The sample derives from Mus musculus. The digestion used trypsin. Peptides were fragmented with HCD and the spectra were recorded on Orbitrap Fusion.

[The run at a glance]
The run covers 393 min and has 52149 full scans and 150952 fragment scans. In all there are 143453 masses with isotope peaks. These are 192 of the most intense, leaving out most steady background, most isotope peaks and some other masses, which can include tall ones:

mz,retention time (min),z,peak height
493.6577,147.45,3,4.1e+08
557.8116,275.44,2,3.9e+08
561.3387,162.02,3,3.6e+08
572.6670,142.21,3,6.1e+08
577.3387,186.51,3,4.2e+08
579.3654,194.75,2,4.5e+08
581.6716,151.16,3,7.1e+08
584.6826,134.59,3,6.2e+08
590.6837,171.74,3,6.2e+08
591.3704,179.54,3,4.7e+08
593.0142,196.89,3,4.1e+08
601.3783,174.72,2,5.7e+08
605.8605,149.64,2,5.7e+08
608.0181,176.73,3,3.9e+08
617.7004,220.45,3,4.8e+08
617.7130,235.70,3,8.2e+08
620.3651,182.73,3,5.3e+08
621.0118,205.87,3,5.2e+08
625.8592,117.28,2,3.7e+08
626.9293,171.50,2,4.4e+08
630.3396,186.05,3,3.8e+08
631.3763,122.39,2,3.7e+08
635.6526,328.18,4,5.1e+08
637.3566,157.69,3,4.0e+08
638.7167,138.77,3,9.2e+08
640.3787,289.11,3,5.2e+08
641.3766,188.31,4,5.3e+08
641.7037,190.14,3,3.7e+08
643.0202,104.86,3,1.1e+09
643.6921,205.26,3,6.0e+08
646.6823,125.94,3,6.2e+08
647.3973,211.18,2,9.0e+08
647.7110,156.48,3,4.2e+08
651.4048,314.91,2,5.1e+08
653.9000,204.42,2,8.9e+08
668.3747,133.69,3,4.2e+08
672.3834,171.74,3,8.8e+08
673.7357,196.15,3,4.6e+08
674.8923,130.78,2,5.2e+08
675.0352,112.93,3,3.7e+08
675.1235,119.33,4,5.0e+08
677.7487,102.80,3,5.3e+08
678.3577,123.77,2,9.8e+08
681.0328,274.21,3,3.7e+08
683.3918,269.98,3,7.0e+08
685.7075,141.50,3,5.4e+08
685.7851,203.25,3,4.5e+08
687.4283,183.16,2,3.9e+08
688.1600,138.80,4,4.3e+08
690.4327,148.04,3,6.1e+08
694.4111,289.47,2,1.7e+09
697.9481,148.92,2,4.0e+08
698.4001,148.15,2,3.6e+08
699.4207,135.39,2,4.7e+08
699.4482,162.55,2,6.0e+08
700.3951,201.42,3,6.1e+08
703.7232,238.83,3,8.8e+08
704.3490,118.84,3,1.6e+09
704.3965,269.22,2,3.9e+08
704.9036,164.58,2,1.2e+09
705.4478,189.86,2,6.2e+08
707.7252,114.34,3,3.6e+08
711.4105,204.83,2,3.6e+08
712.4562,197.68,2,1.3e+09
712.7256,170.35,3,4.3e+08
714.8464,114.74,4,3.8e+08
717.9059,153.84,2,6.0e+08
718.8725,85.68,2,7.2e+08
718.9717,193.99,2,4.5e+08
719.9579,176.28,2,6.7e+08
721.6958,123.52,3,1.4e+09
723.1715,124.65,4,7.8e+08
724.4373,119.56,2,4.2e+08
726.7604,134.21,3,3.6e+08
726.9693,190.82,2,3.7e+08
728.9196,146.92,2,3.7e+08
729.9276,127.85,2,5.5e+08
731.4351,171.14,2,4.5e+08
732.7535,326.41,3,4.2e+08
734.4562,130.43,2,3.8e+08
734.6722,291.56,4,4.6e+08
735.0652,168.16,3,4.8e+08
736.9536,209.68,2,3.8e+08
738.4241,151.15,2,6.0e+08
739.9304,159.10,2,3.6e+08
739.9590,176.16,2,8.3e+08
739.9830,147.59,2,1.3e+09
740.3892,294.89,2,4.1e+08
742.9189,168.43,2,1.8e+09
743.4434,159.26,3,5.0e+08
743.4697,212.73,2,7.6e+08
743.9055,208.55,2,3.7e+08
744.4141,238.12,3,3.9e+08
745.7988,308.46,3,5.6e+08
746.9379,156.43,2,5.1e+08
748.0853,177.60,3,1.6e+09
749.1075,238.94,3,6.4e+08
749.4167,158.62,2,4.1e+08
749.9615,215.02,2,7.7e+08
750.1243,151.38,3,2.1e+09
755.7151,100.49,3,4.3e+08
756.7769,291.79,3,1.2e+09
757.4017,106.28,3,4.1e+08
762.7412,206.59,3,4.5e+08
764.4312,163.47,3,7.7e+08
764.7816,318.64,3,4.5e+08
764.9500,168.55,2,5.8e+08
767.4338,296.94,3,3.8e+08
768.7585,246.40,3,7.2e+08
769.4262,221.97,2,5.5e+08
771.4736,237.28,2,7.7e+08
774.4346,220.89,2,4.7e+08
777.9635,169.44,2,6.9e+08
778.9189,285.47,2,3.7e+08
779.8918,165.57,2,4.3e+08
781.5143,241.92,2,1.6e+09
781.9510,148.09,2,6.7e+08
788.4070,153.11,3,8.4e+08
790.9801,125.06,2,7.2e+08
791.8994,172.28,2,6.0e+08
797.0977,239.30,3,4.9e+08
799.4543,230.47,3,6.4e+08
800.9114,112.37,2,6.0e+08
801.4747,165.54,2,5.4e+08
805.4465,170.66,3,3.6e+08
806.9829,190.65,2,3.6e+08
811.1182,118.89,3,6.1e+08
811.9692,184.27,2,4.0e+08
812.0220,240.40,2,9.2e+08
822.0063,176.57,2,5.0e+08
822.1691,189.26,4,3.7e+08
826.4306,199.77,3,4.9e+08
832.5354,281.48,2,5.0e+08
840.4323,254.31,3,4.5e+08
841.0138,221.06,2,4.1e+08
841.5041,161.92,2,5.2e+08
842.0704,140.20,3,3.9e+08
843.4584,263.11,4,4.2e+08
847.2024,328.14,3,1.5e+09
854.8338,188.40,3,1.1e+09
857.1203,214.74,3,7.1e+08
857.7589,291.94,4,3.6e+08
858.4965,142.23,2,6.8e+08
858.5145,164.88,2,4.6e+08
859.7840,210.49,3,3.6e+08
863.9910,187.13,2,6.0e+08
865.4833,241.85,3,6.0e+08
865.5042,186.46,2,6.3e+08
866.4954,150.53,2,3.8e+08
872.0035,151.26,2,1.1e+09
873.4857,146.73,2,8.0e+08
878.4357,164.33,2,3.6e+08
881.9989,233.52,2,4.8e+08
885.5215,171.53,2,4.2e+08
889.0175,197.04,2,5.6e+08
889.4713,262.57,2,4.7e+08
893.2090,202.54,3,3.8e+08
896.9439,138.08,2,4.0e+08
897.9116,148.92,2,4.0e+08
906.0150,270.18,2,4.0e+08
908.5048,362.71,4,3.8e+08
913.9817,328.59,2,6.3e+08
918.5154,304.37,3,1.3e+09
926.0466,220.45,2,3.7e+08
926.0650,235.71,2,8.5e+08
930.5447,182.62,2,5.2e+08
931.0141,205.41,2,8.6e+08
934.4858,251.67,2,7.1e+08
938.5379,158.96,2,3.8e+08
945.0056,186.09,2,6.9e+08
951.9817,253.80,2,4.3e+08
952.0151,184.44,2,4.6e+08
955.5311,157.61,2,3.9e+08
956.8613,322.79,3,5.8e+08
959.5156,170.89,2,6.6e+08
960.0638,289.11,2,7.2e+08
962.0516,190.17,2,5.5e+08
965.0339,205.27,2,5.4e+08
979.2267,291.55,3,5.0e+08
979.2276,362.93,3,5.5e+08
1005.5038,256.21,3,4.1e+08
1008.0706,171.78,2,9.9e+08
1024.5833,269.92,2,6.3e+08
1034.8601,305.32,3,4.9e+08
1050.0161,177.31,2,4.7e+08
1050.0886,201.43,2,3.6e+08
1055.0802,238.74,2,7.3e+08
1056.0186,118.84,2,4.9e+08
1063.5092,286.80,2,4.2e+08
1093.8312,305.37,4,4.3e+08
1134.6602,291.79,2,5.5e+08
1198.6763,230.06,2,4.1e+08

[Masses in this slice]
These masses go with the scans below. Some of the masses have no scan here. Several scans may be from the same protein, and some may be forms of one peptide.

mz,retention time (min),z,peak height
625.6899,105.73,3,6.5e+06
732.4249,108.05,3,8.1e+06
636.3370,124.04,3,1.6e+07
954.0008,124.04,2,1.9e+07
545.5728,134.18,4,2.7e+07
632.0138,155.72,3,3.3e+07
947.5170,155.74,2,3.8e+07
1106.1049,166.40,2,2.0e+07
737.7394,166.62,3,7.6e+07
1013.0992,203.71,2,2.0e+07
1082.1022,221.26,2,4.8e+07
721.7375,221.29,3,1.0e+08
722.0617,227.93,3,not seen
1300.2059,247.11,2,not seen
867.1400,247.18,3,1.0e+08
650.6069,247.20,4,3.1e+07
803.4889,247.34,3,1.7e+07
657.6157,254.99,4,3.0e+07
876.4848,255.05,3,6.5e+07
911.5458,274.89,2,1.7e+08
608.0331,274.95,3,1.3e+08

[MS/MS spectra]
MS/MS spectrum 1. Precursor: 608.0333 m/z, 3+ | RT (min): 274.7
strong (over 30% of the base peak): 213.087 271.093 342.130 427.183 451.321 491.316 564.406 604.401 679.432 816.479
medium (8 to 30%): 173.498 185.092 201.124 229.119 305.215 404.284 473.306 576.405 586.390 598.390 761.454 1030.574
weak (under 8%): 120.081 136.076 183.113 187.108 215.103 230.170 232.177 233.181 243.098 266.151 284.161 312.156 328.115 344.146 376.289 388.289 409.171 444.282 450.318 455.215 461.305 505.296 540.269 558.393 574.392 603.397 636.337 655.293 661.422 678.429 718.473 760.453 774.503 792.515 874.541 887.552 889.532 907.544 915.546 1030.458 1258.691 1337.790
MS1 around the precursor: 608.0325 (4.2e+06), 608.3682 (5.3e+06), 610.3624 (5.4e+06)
Interpreted peaks:
  451.321 y1 +K[TMTpro]
  564.406 y2 +L
  679.432 y3 +D
  792.515 y4 +L
  907.544 y5 +D
  404.284 b1 +[TMTpro]-V
  491.316 b2 +S
  604.401 b3 +L
  816.479 b5 +PD
  915.546 b6 +V
  1030.574 b7 +D
  1258.691 b9 +LD
  661.422 y3-H2O
  774.503 y4-H2O
  889.532 y5-H2O
  473.306 b2-H2O
  586.390 b3-H2O
  376.289 a1
  576.405 a3
  887.552 a6
  183.113 internal SL-H2O
  185.092 internal PD-CO
  187.108 internal DV-CO
  201.124 internal SL
  213.087 internal PD
  215.103 internal DV
  229.119 internal DL
  312.156 internal PDV
  344.146 internal DLD
  427.183 internal PDVD
  540.269 internal PDVDL
  655.293 internal PDVDLD
  305.215 whole tag
Sequences that fit:
1) [TMTpro]-VSLPDVDLDLK[TMTpro] - firm

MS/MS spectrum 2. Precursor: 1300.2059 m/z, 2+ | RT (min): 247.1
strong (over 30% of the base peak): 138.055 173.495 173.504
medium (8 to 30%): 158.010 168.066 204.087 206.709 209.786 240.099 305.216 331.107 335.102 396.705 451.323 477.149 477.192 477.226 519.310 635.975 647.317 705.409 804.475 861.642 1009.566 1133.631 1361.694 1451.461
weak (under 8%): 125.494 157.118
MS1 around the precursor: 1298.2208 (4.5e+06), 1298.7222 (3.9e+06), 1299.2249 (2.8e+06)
Interpreted peaks:
  451.323 y1 +K[TMTpro]
  1133.631 y7
  519.310 b2 +[TMTpro]-VD
  705.409 b4 +VS
  804.475 b5 +V
  305.216 whole tag
Sequences that fit:
1) [TMTpro]-VDVSVPDVDVHGPDWNLK[TMTpro] - good

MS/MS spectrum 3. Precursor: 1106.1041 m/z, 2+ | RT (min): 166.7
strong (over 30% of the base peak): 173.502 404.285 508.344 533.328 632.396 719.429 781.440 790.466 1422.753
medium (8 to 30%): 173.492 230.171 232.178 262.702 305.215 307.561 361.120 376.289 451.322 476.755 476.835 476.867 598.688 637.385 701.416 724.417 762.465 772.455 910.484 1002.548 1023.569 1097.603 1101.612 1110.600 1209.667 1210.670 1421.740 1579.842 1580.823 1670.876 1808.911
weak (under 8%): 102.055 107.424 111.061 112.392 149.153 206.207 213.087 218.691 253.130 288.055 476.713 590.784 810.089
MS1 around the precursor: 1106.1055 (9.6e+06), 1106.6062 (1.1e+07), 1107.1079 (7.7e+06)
Interpreted peaks:
  451.322 y1 +K[TMTpro]
  508.344 y2 +G
  637.385 y3 +E
  724.417 y4 +S
  781.440 y5 +G
  910.484 y6 +E
  1023.569 y7 +I
  1110.600 y8 +S
  1209.667 y9 +V
  1421.740 y11 +PD
  404.285 b1 +[TMTpro]-V
  533.328 b2 +E
  632.396 b3 +V
  719.429 b4 +S
  790.466 b5 +A
  1002.548 b7 +PD
  1101.612 b8 +V
  701.416 b4-H2O
  772.455 b5-H2O
  376.289 a1
  1097.603 parent-NH3 2+
  213.087 internal PD
  102.055 E immonium
  305.215 whole tag
  1210.670 y9 13C
  1422.753 y11 13C
Sequences that fit:
1) [TMTpro]-VEVSAPDVSIEGSEGK[TMTpro] - firm

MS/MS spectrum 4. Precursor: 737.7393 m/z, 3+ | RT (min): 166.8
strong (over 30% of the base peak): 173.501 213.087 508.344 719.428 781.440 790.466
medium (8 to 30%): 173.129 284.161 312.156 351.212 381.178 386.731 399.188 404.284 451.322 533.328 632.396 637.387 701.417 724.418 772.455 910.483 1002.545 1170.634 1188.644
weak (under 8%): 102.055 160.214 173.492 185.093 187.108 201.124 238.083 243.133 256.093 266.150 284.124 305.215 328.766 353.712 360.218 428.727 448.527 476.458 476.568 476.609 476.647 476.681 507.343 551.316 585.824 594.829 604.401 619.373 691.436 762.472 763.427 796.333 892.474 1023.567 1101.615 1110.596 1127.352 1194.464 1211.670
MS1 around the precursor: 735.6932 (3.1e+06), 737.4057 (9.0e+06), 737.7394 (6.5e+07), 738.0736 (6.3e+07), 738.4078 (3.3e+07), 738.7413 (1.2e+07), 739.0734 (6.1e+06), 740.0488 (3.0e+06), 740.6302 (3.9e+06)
The same neutral mass as scan 3, in a different charge state and at about the same time. Recurring here: scan 3's y1, y2, y3, y4, y5, y6, y7 and y8.
Interpreted peaks:
  451.322 y1 +K[TMTpro]
  508.344 y2 +G
  637.387 y3 +E
  724.418 y4 +S
  781.440 y5 +G
  910.483 y6 +E
  1023.567 y7 +I
  1110.596 y8 +S
  404.284 b1 +[TMTpro]-V
  533.328 b2 +E
  632.396 b3 +V
  719.428 b4 +S
  790.466 b5 +A
  1002.545 b7 +PD
  1101.615 b8 +V
  1188.644 b9 +S
  619.373 y3-H2O
  763.427 y5-H2O
  892.474 y6-H2O
  701.417 b4-H2O
  772.455 b5-H2O
  1170.634 b9-H2O
  604.401 a3
  691.436 a4
  762.472 a5
  173.129 internal SI-CO
  185.093 internal PD-CO
  187.108 internal VS
  201.124 internal SI
  213.087 internal PD
  243.133 internal IE
  284.124 internal APD
  312.156 internal PDV
  399.188 internal PDVS
  102.055 E immonium
  305.215 whole tag
Sequences that fit:
1) [TMTpro]-VEVSAPDVSIEGSEGK[TMTpro] - firm

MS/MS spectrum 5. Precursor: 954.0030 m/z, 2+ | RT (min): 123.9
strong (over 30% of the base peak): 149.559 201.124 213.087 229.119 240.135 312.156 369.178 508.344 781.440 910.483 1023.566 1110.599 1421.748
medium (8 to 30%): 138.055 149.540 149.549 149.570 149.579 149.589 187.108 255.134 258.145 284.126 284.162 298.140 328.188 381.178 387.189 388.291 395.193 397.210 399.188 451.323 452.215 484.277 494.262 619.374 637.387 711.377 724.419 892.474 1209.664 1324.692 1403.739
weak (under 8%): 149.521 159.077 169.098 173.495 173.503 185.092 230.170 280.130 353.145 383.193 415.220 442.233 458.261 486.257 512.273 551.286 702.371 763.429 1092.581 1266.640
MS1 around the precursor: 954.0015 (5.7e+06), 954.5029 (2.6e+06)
Compared with scan 3, the neutral mass is about 304.20 Da lighter. Shared peaks include that scan's y3, y4, y5, y6, y7, y8, y9 and y11. Moved by the same mass: scan 3's b2 to 229.119, b3 to 328.188, b4 to 415.220, b5 to 486.257.
Interpreted peaks:
  451.323 y1 +K[TMTpro]
  508.344 y2 +G
  637.387 y3 +E
  724.419 y4 +S
  781.440 y5 +G
  910.483 y6 +E
  1023.566 y7 +I
  1110.599 y8 +S
  1209.664 y9 +V
  1324.692 y10 +D
  1421.748 y11 +P
  711.377 y11 2+
  229.119 b2 +VE
  328.188 b3 +V
  415.220 b4 +S
  486.257 b5 +A
  619.374 y3-H2O
  763.429 y5-H2O
  892.474 y6-H2O
  1092.581 y8-H2O
  1403.739 y11-H2O
  702.371 y11-H2O 2+
  397.210 b4-H2O
  201.124 a2
  458.261 a5
  159.077 internal SA
  169.098 internal AP
  185.092 internal PD-CO
  187.108 internal VS
  213.087 internal PD
  240.135 internal VSA-H2O
  258.145 internal VSA
  284.126 internal APD
  312.156 internal PDV
  383.193 internal APDV
  387.189 internal EVSA
  399.188 internal PDVS
  512.273 internal PDVSI
Sequences that fit:
1) VEVSAPDVSIEGSEGK[TMTpro] - firm

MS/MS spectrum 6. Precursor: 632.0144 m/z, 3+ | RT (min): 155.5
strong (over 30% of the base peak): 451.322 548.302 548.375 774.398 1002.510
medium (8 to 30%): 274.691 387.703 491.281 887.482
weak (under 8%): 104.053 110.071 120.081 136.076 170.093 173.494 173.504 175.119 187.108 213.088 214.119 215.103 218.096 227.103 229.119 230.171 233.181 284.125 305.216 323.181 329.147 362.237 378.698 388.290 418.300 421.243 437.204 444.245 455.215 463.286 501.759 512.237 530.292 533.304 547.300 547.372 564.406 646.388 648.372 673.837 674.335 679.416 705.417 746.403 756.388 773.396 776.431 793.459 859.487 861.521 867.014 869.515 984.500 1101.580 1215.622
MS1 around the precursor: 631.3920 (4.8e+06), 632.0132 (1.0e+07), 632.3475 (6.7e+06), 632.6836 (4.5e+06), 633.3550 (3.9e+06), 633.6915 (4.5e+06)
Interpreted peaks:
  451.322 y1 +K[TMTpro]
  548.375 y2 +P
  274.691 y2 2+
  679.416 y3 +M
  793.459 y4 +N
  362.237 b1 +[TMTpro]-G
  491.281 b2 +E
  548.302 b3 +G
  774.398 b5 +PE
  887.482 b6 +L
  1002.510 b7 +D
  1101.580 b8 +V
  1215.622 b9 +N
  776.431 y4-NH3
  530.292 b3-H2O
  756.388 b5-H2O
  984.500 b7-H2O
  463.286 a2
  746.403 a5
  859.487 a6
  187.108 internal DV-CO
  214.119 internal VN
  215.103 internal DV
  227.103 internal PE
  229.119 internal LD
  284.125 internal EGP
  329.147 internal DVN
  455.215 internal PELD
  104.053 M immonium
  305.216 whole tag
Sequences that fit:
1) [TMTpro]-GEGPELDVNMPK[TMTpro] - firm

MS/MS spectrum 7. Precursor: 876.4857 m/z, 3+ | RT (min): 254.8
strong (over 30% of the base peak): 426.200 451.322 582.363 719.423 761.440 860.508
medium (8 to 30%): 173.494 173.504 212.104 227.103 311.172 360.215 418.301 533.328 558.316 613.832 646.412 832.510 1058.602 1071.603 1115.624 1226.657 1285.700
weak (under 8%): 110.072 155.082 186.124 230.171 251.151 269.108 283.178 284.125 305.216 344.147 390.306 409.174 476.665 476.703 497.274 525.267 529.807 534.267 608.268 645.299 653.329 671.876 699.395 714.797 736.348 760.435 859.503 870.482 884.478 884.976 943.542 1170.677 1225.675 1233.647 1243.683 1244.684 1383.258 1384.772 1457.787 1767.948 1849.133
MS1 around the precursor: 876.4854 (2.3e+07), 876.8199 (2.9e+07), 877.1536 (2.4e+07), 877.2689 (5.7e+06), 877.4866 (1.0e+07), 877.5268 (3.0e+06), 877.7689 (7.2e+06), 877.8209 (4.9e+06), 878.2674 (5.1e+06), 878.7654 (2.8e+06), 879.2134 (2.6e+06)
Interpreted peaks:
  451.322 y1 +K[TMTpro]
  582.363 y2 +M
  719.423 y3 +H
  360.215 y3 2+
  832.510 y4 +L
  1058.602 y6 +PE
  529.807 y6 2+
  1115.624 y7 +G
  558.316 y7 2+
  1243.683 y8 +Q
  671.876 y9 2+ +V
  1457.787 y10 +D
  1767.948 y13 +PNV
  884.478 y13 2+
  418.301 b1 +[TMTpro]-L
  533.328 b2 +D
  646.412 b3 +I
  761.440 b4 +D
  860.508 b5 +V
  1071.603 b7 +PN
  1170.677 b8 +V
  1285.700 b9 +D
  1384.772 b10 +V
  943.542 y5-H2O
  1225.675 y8-H2O
  1226.657 y8-NH3
  613.832 y8-NH3 2+
  390.306 a1
  870.482 parent-H2O 3+
  155.082 internal GP
  212.104 internal PN
  227.103 internal PE
  251.151 internal LH
  269.108 internal HM
  284.125 internal GPE
  311.172 internal VPN
  344.147 internal DID
  426.200 internal DVPN
  525.267 internal PNVDV
  653.329 internal PNVDVQ
  110.072 H immonium
  305.216 whole tag
  884.976 y13 2+ 13C
  1244.684 y8 13C
Sequences that fit:
1) [TMTpro]-LDIDVPNVDVQGPELHMK[TMTpro] - firm

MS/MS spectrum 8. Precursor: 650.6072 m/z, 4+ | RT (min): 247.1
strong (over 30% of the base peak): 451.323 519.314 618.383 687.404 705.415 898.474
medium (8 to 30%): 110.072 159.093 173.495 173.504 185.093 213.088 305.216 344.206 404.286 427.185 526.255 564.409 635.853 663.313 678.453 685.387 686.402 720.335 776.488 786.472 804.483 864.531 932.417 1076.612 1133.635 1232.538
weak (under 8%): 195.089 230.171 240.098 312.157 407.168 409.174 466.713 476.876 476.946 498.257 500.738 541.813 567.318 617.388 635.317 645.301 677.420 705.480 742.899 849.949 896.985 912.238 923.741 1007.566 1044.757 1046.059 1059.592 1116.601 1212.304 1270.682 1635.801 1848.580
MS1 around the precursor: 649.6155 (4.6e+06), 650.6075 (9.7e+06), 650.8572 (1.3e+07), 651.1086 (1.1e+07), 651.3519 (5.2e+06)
Same neutral mass as scan 2, at another charge and at about the same time. The peaks in common include that scan's b2, b4, b5, y1 and y7.
Interpreted peaks:
  451.323 y1 +K[TMTpro]
  564.409 y2 +L
  678.453 y3 +N
  864.531 y4 +W
  1076.612 y6 +PD
  1133.635 y7 +G
  567.318 y7 2+
  635.853 y8 2+ +H
  685.387 y9 2+ +V
  742.899 y10 2+ +D
  849.949 y12 2+ +DV
  898.474 y13 2+ +P
  404.286 b1 +[TMTpro]-V
  519.314 b2 +D
  618.383 b3 +V
  705.415 b4 +S
  804.483 b5 +V
  1059.592 y6-NH3
  1116.601 y7-NH3
  687.404 b4-H2O
  786.472 b5-H2O
  677.420 a4
  776.488 a5
  185.093 internal PD-CO
  195.089 internal HG
  213.088 internal PD
  312.157 internal VPD
  407.168 internal HGPD
  427.185 internal PDVD
  526.255 internal PDVDV
  663.313 internal PDVDVH
  110.072 H immonium
  159.093 W immonium
  305.216 whole tag
Sequences that fit:
1) [TMTpro]-VDVSVPDVDVHGPDWNLK[TMTpro] - firm

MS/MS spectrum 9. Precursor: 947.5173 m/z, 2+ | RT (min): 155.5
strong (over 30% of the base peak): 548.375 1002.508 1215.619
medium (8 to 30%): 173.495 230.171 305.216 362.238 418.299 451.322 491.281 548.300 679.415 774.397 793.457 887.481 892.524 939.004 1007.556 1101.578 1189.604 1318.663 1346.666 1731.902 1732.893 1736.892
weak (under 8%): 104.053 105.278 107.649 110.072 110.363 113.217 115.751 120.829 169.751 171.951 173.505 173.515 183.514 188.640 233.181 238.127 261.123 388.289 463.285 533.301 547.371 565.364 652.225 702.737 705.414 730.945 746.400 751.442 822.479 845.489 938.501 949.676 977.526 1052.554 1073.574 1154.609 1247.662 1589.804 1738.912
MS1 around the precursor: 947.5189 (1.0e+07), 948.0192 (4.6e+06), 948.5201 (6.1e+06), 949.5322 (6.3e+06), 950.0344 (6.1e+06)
Same neutral mass as scan 6, at another charge and at about the same time. The peaks in common include scan 6's b6, b7, b8, b9, y1, y2, y3 and y4.
Interpreted peaks:
  451.322 y1 +K[TMTpro]
  548.375 y2 +P
  679.415 y3 +M
  793.457 y4 +N
  892.524 y5 +V
  1007.556 y6 +D
  362.238 b1 +[TMTpro]-G
  491.281 b2 +E
  548.300 b3 +G
  774.397 b5 +PE
  887.481 b6 +L
  1002.508 b7 +D
  1101.578 b8 +V
  1215.619 b9 +N
  1346.666 b10 +M
  463.285 a2
  746.400 a5
  1318.663 a10
  939.004 parent-NH3 2+
  104.053 M immonium
  305.216 whole tag
Sequences that fit:
1) [TMTpro]-GEGPELDVNMPK[TMTpro] - firm

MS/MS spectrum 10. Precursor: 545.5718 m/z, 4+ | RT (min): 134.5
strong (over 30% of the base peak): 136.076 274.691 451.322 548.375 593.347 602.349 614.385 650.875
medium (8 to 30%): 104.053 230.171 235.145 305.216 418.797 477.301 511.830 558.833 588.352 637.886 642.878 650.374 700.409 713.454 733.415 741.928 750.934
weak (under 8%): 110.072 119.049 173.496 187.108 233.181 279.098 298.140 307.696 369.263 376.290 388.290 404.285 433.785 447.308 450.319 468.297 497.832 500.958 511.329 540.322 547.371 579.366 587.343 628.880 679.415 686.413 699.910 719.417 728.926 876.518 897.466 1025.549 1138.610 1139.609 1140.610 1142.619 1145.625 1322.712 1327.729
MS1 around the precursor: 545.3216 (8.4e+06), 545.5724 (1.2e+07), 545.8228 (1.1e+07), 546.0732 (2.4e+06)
Interpreted peaks:
  451.322 y1 +K[TMTpro]
  548.375 y2 +P
  274.691 y2 2+
  679.415 y3 +M
  404.285 b1 +[TMTpro]-V
  418.797 b2 2+ +K[TMTpro]
  447.308 b3 2+ +G
  511.830 b4 2+ +E
  650.875 b6 2+ +YD
  700.409 b7 2+ +V
  750.934 b8 2+ +T
  1139.609 y7-H2O
  741.928 b8-H2O 2+
  376.290 a1
  279.098 internal YD
  104.053 M immonium
  136.076 Y immonium
  305.216 whole tag
  1140.610 y7-H2O 13C
Sequences that fit:
1) [TMTpro]-VK[TMTpro]GEYDVTMPK[TMTpro] - firm

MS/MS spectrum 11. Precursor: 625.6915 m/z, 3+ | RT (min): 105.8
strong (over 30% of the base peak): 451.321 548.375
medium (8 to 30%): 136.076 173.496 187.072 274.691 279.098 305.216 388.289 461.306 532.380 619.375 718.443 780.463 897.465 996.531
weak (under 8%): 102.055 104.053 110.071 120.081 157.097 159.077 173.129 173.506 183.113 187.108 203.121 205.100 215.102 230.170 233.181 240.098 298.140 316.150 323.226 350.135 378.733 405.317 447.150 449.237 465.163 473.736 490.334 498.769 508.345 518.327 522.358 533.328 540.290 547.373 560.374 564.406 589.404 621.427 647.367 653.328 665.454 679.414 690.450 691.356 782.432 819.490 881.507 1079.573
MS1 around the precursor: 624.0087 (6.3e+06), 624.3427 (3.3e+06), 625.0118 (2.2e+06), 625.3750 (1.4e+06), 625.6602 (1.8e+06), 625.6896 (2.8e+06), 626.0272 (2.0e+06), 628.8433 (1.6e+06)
Against scan 10, this peptide measures about 304.21 Da lighter. Shared peaks include scan 10's y1, y2, y2 2+ and y3. Moved by the same mass, divided by the ion's charge: scan 10's b6 2+ to 498.769.
Interpreted peaks:
  451.321 y1 +K[TMTpro]
  548.375 y2 +P
  274.691 y2 2+
  679.414 y3 +M
  780.463 y4 +T
  532.380 b2 +VK[TMTpro]
  589.404 b3 +G
  718.443 b4 +E
  881.507 b5 +Y
  996.531 b6 +D
  498.769 b6 2+
  690.450 a4
  159.077 internal GE-CO
  187.072 internal GE
  187.108 internal DV-CO
  215.102 internal DV
  279.098 internal YD
  298.140 internal DVT-H2O
  316.150 internal DVT
  350.135 internal GEY
  465.163 internal GEYD
  490.334 internal K[TMTpro]G
  619.375 internal K[TMTpro]GE
  102.055 E immonium
  104.053 M immonium
  136.076 Y immonium
  305.216 whole tag
Sequences that fit:
1) VK[TMTpro]GEYDVTMPK[TMTpro] - firm

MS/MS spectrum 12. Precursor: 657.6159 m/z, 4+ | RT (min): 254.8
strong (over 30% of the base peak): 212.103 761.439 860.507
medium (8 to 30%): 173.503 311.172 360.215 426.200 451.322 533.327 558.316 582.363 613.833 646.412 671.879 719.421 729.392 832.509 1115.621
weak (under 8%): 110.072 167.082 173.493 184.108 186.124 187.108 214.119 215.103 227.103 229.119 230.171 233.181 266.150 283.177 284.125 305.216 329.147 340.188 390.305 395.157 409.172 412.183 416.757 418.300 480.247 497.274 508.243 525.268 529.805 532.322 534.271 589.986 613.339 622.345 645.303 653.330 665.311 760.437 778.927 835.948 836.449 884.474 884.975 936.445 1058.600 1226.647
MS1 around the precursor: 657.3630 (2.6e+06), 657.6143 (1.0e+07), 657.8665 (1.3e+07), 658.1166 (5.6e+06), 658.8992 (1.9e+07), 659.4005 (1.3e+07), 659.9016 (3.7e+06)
The same neutral mass as scan 7, at another charge and at about the same time. Shared peaks include scan 7's y3 2+, y4, y6, y6 2+, y7, y7 2+, y9 2+ and y13 2+.
Interpreted peaks:
  451.322 y1 +K[TMTpro]
  582.363 y2 +M
  719.421 y3 +H
  360.215 y3 2+
  832.509 y4 +L
  416.757 y4 2+
  1058.600 y6 +PE
  529.805 y6 2+
  1115.621 y7 +G
  558.316 y7 2+
  622.345 y8 2+ +Q
  671.879 y9 2+ +V
  729.392 y10 2+ +D
  778.927 y11 2+ +V
  835.948 y12 2+ +N
  884.474 y13 2+ +P
  589.986 y13 3+
  418.300 b1 +[TMTpro]-L
  533.327 b2 +D
  646.412 b3 +I
  761.439 b4 +D
  860.507 b5 +V
  1226.647 y8-NH3
  613.339 y8-H2O 2+
  613.833 y8-NH3 2+
  390.305 a1
  184.108 internal PN-CO
  186.124 internal NV-CO
  187.108 internal DV-CO
  212.103 internal PN
  214.119 internal NV
  215.103 internal DV
  227.103 internal PE
  229.119 internal DI
  284.125 internal GPE
  311.172 internal VPN
  329.147 internal NVD
  340.188 internal PEL
  412.183 internal QGPE
  426.200 internal DVPN
  525.268 internal PNVDV
  653.330 internal PNVDVQ
  110.072 H immonium
  305.216 whole tag
  836.449 y12 2+ 13C
  884.975 y13 2+ 13C
Sequences that fit:
1) [TMTpro]-LDIDVPNVDVQGPELHMK[TMTpro] - firm

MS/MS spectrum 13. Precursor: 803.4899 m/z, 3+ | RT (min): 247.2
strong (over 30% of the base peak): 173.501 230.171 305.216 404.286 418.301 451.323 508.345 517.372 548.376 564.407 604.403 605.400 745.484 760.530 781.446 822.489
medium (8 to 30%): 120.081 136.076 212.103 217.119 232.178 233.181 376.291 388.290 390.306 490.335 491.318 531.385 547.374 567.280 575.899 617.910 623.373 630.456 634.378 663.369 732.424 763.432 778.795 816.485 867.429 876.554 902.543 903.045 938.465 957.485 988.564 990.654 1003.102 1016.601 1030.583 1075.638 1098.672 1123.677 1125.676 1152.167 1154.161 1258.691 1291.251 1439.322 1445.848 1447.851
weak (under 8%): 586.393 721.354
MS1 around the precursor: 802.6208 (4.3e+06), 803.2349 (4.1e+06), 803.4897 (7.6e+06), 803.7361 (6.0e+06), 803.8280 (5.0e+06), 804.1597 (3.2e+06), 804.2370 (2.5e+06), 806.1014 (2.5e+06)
Relative to scan 1, this peptide measures about 586.37 Da heavier. Shared peaks include that scan's b1, b2, b3, b5, b7, b9 and y1.
Interpreted peaks:
  451.323 y1 +K[TMTpro]
  548.376 y2 +P
  605.400 y3 +G
  575.899 y5 2+ +LK[TMTpro]
  903.045 y11 2+
  1003.102 y13 2+ +SL
  404.286 b1 +[TMTpro]-V
  491.318 b2 +S
  604.403 b3 +L
  816.485 b5 +PD
  1030.583 b7 +VD
  1258.691 b9 +LD
  902.543 b11 2+ +LK[TMTpro]
  586.393 b3-H2O
  376.291 a1
  305.216 whole tag
Sequences that fit:
1) [TMTpro]-VSLPDVDLDLK[TMTpro]GPK[TMTpro] - firm

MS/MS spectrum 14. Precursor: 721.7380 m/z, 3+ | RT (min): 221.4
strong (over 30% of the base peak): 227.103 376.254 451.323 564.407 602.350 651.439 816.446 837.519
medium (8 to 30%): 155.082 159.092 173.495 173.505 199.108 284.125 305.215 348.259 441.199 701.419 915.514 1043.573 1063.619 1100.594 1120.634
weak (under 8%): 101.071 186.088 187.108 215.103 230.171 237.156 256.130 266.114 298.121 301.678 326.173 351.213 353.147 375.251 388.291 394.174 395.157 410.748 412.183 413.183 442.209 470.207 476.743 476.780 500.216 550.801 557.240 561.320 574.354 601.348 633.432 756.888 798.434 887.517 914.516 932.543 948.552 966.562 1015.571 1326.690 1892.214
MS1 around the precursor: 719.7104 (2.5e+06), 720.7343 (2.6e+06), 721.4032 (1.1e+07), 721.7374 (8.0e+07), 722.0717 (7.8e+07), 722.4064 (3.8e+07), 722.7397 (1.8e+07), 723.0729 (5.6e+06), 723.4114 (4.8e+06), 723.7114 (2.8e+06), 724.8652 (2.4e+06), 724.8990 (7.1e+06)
Interpreted peaks:
  451.323 y1 +K[TMTpro]
  564.407 y2 +L
  651.439 y3 +S
  837.519 y4 +W
  966.562 y5 +E
  1063.619 y6 +P
  1120.634 y7 +G
  376.254 b1 +[TMTpro]-A
  602.350 b3 +PE
  701.419 b4 +V
  816.446 b5 +D
  915.514 b6 +V
  1043.573 b7 +Q
  1100.594 b8 +G
  1326.690 b10 +PE
  633.432 y3-H2O
  410.748 y4-NH3 2+
  948.552 y5-H2O
  798.434 b5-H2O
  348.259 a1
  574.354 a3
  887.517 a6
  155.082 internal GP
  186.088 internal QG
  187.108 internal VD-CO
  199.108 internal PE-CO
  215.103 internal VD
  227.103 internal PE
  266.114 internal GPE-H2O
  284.125 internal GPE
  326.173 internal PEV
  412.183 internal QGPE
  413.183 internal PEW
  441.199 internal PEVD
  470.207 internal GPEW
  500.216 internal PEWS
  101.071 Q immonium
  159.092 W immonium
  305.215 whole tag
Sequences that fit:
1) [TMTpro]-APEVDVQGPEWSLK[TMTpro] - firm

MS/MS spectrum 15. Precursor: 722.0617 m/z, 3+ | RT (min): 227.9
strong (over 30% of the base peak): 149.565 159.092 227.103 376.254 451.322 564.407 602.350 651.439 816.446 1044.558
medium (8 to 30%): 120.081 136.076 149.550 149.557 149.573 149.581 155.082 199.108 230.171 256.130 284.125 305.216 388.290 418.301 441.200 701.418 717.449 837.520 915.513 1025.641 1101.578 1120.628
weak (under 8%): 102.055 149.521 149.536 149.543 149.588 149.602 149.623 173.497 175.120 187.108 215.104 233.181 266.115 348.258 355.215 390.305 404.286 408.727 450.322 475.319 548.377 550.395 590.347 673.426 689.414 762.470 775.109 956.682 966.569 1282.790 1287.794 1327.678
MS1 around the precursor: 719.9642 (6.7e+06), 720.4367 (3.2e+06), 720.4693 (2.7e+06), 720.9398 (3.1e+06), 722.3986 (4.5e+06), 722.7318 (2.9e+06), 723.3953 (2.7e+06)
Compared with scan 14, the neutral mass is about 0.97 Da heavier. Recurring here: scan 14's b5, b6, y1, y2, y3, y4, y5 and y7. Shifted by that mass: scan 14's b7 to 1044.558, b8 to 1101.578, b10 to 1327.678.
Interpreted peaks:
  451.322 y1 +K[TMTpro]
  564.407 y2 +L
  651.439 y3 +S
  837.520 y4 +W
  966.569 y5 +E
  1120.628 y7 +GP
  376.254 b1 +[TMTpro]-A
  602.350 b3 +PE
  701.418 b4 +V
  816.446 b5 +D
  915.513 b6 +V
  1044.558 b7 +Q[Deamidated]
  1101.578 b8 +G
  1327.678 b10 +PE
  348.258 a1
  673.426 a4
  155.082 internal GP
  187.108 internal VD-CO
  199.108 internal PE-CO
  215.104 internal VD
  227.103 internal PE
  284.125 internal Q[Deamidated]GP
  441.200 internal PEVD
  102.055 E immonium
  159.092 W immonium
  305.216 whole tag
Sequences that fit:
1) [TMTpro]-APEVDVQ[Deamidated]GPEWSLK[TMTpro] - firm

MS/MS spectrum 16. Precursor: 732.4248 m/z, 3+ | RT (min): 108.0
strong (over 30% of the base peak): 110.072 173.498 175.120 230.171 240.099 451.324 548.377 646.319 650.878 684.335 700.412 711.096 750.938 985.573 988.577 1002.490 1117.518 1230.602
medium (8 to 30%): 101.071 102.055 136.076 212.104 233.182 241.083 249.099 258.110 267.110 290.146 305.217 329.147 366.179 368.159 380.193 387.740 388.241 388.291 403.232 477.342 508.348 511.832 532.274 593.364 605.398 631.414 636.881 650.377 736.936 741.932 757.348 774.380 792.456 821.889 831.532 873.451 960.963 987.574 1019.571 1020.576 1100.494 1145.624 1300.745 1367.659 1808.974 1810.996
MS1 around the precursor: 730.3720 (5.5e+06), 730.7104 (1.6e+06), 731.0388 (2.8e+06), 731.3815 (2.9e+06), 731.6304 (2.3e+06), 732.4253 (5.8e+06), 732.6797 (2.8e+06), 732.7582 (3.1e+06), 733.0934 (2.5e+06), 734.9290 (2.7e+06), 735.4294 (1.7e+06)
Compared with scan 10, the neutral mass is about 15.99 Da heavier. The peaks in common include scan 10's b4 2+, b6 2+, b7 2+, b8 2+, y1 and y2.
Interpreted peaks:
  451.324 y1 +K[TMTpro]
  548.377 y2 +P
  511.832 b4 2+
  593.364 b5 2+ +Y
  1300.745 b6 +D
  650.878 b6 2+
  700.412 b7 2+ +V
  750.938 b8 2+ +T
  631.414 y3-CH4SO
  831.532 y5-CH4SO
  741.932 b8-H2O 2+
  711.096 parent-CH4SO 3+
  102.055 E immonium
  136.076 Y immonium
  305.217 whole tag
Sequences that fit:
1) [TMTpro]-VK[TMTpro]GEYDVTM[Oxidation]PK[TMTpro] - firm

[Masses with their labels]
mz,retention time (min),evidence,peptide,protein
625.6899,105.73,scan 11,VK[TMTpro]GEYDVTMPK[TMTpro],Ahnak
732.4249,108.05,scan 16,[TMTpro]-VK[TMTpro]GEYDVTM[Oxidation]PK[TMTpro],Ahnak
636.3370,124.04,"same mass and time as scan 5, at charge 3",VEVSAPDVSIEGSEGK[TMTpro],Ahnak
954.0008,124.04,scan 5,VEVSAPDVSIEGSEGK[TMTpro],Ahnak
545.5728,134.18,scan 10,[TMTpro]-VK[TMTpro]GEYDVTMPK[TMTpro],Ahnak
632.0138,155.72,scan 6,[TMTpro]-GEGPELDVNMPK[TMTpro],Ahnak
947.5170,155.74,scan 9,[TMTpro]-GEGPELDVNMPK[TMTpro],Ahnak
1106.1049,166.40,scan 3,[TMTpro]-VEVSAPDVSIEGSEGK[TMTpro],Ahnak
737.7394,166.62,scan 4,[TMTpro]-VEVSAPDVSIEGSEGK[TMTpro],Ahnak
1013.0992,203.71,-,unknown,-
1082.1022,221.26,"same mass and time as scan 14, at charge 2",[TMTpro]-APEVDVQGPEWSLK[TMTpro],Ahnak
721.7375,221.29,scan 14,[TMTpro]-APEVDVQGPEWSLK[TMTpro],Ahnak
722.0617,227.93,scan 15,[TMTpro]-APEVDVQ[Deamidated]GPEWSLK[TMTpro],Ahnak
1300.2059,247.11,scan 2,[TMTpro]-VDVSVPDVDVHGPDWNLK[TMTpro],Ahnak
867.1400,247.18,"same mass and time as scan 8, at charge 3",[TMTpro]-VDVSVPDVDVHGPDWNLK[TMTpro],Ahnak
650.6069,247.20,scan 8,[TMTpro]-VDVSVPDVDVHGPDWNLK[TMTpro],Ahnak
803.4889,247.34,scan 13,[TMTpro]-VSLPDVDLDLK[TMTpro]GPK[TMTpro],Ahnak
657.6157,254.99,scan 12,[TMTpro]-LDIDVPNVDVQGPELHMK[TMTpro],Ahnak
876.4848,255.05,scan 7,[TMTpro]-LDIDVPNVDVQGPELHMK[TMTpro],Ahnak
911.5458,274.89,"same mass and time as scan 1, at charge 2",[TMTpro]-VSLPDVDLDLK[TMTpro],Ahnak
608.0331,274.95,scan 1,[TMTpro]-VSLPDVDLDLK[TMTpro],Ahnak

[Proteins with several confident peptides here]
- Scans 1, 2, 3, 4, 5, 6, 7, 8, 9, 10, 11, 12, 13, 14, 15 and 16: 8 peptides of AHNAK nucleoprotein (Ahnak, E9Q616). These scans cover residues 784-799, 858-875, 959-969, 979-996, 1012-1023, 1066-1079 and 1111-1124 of its 5656 residues.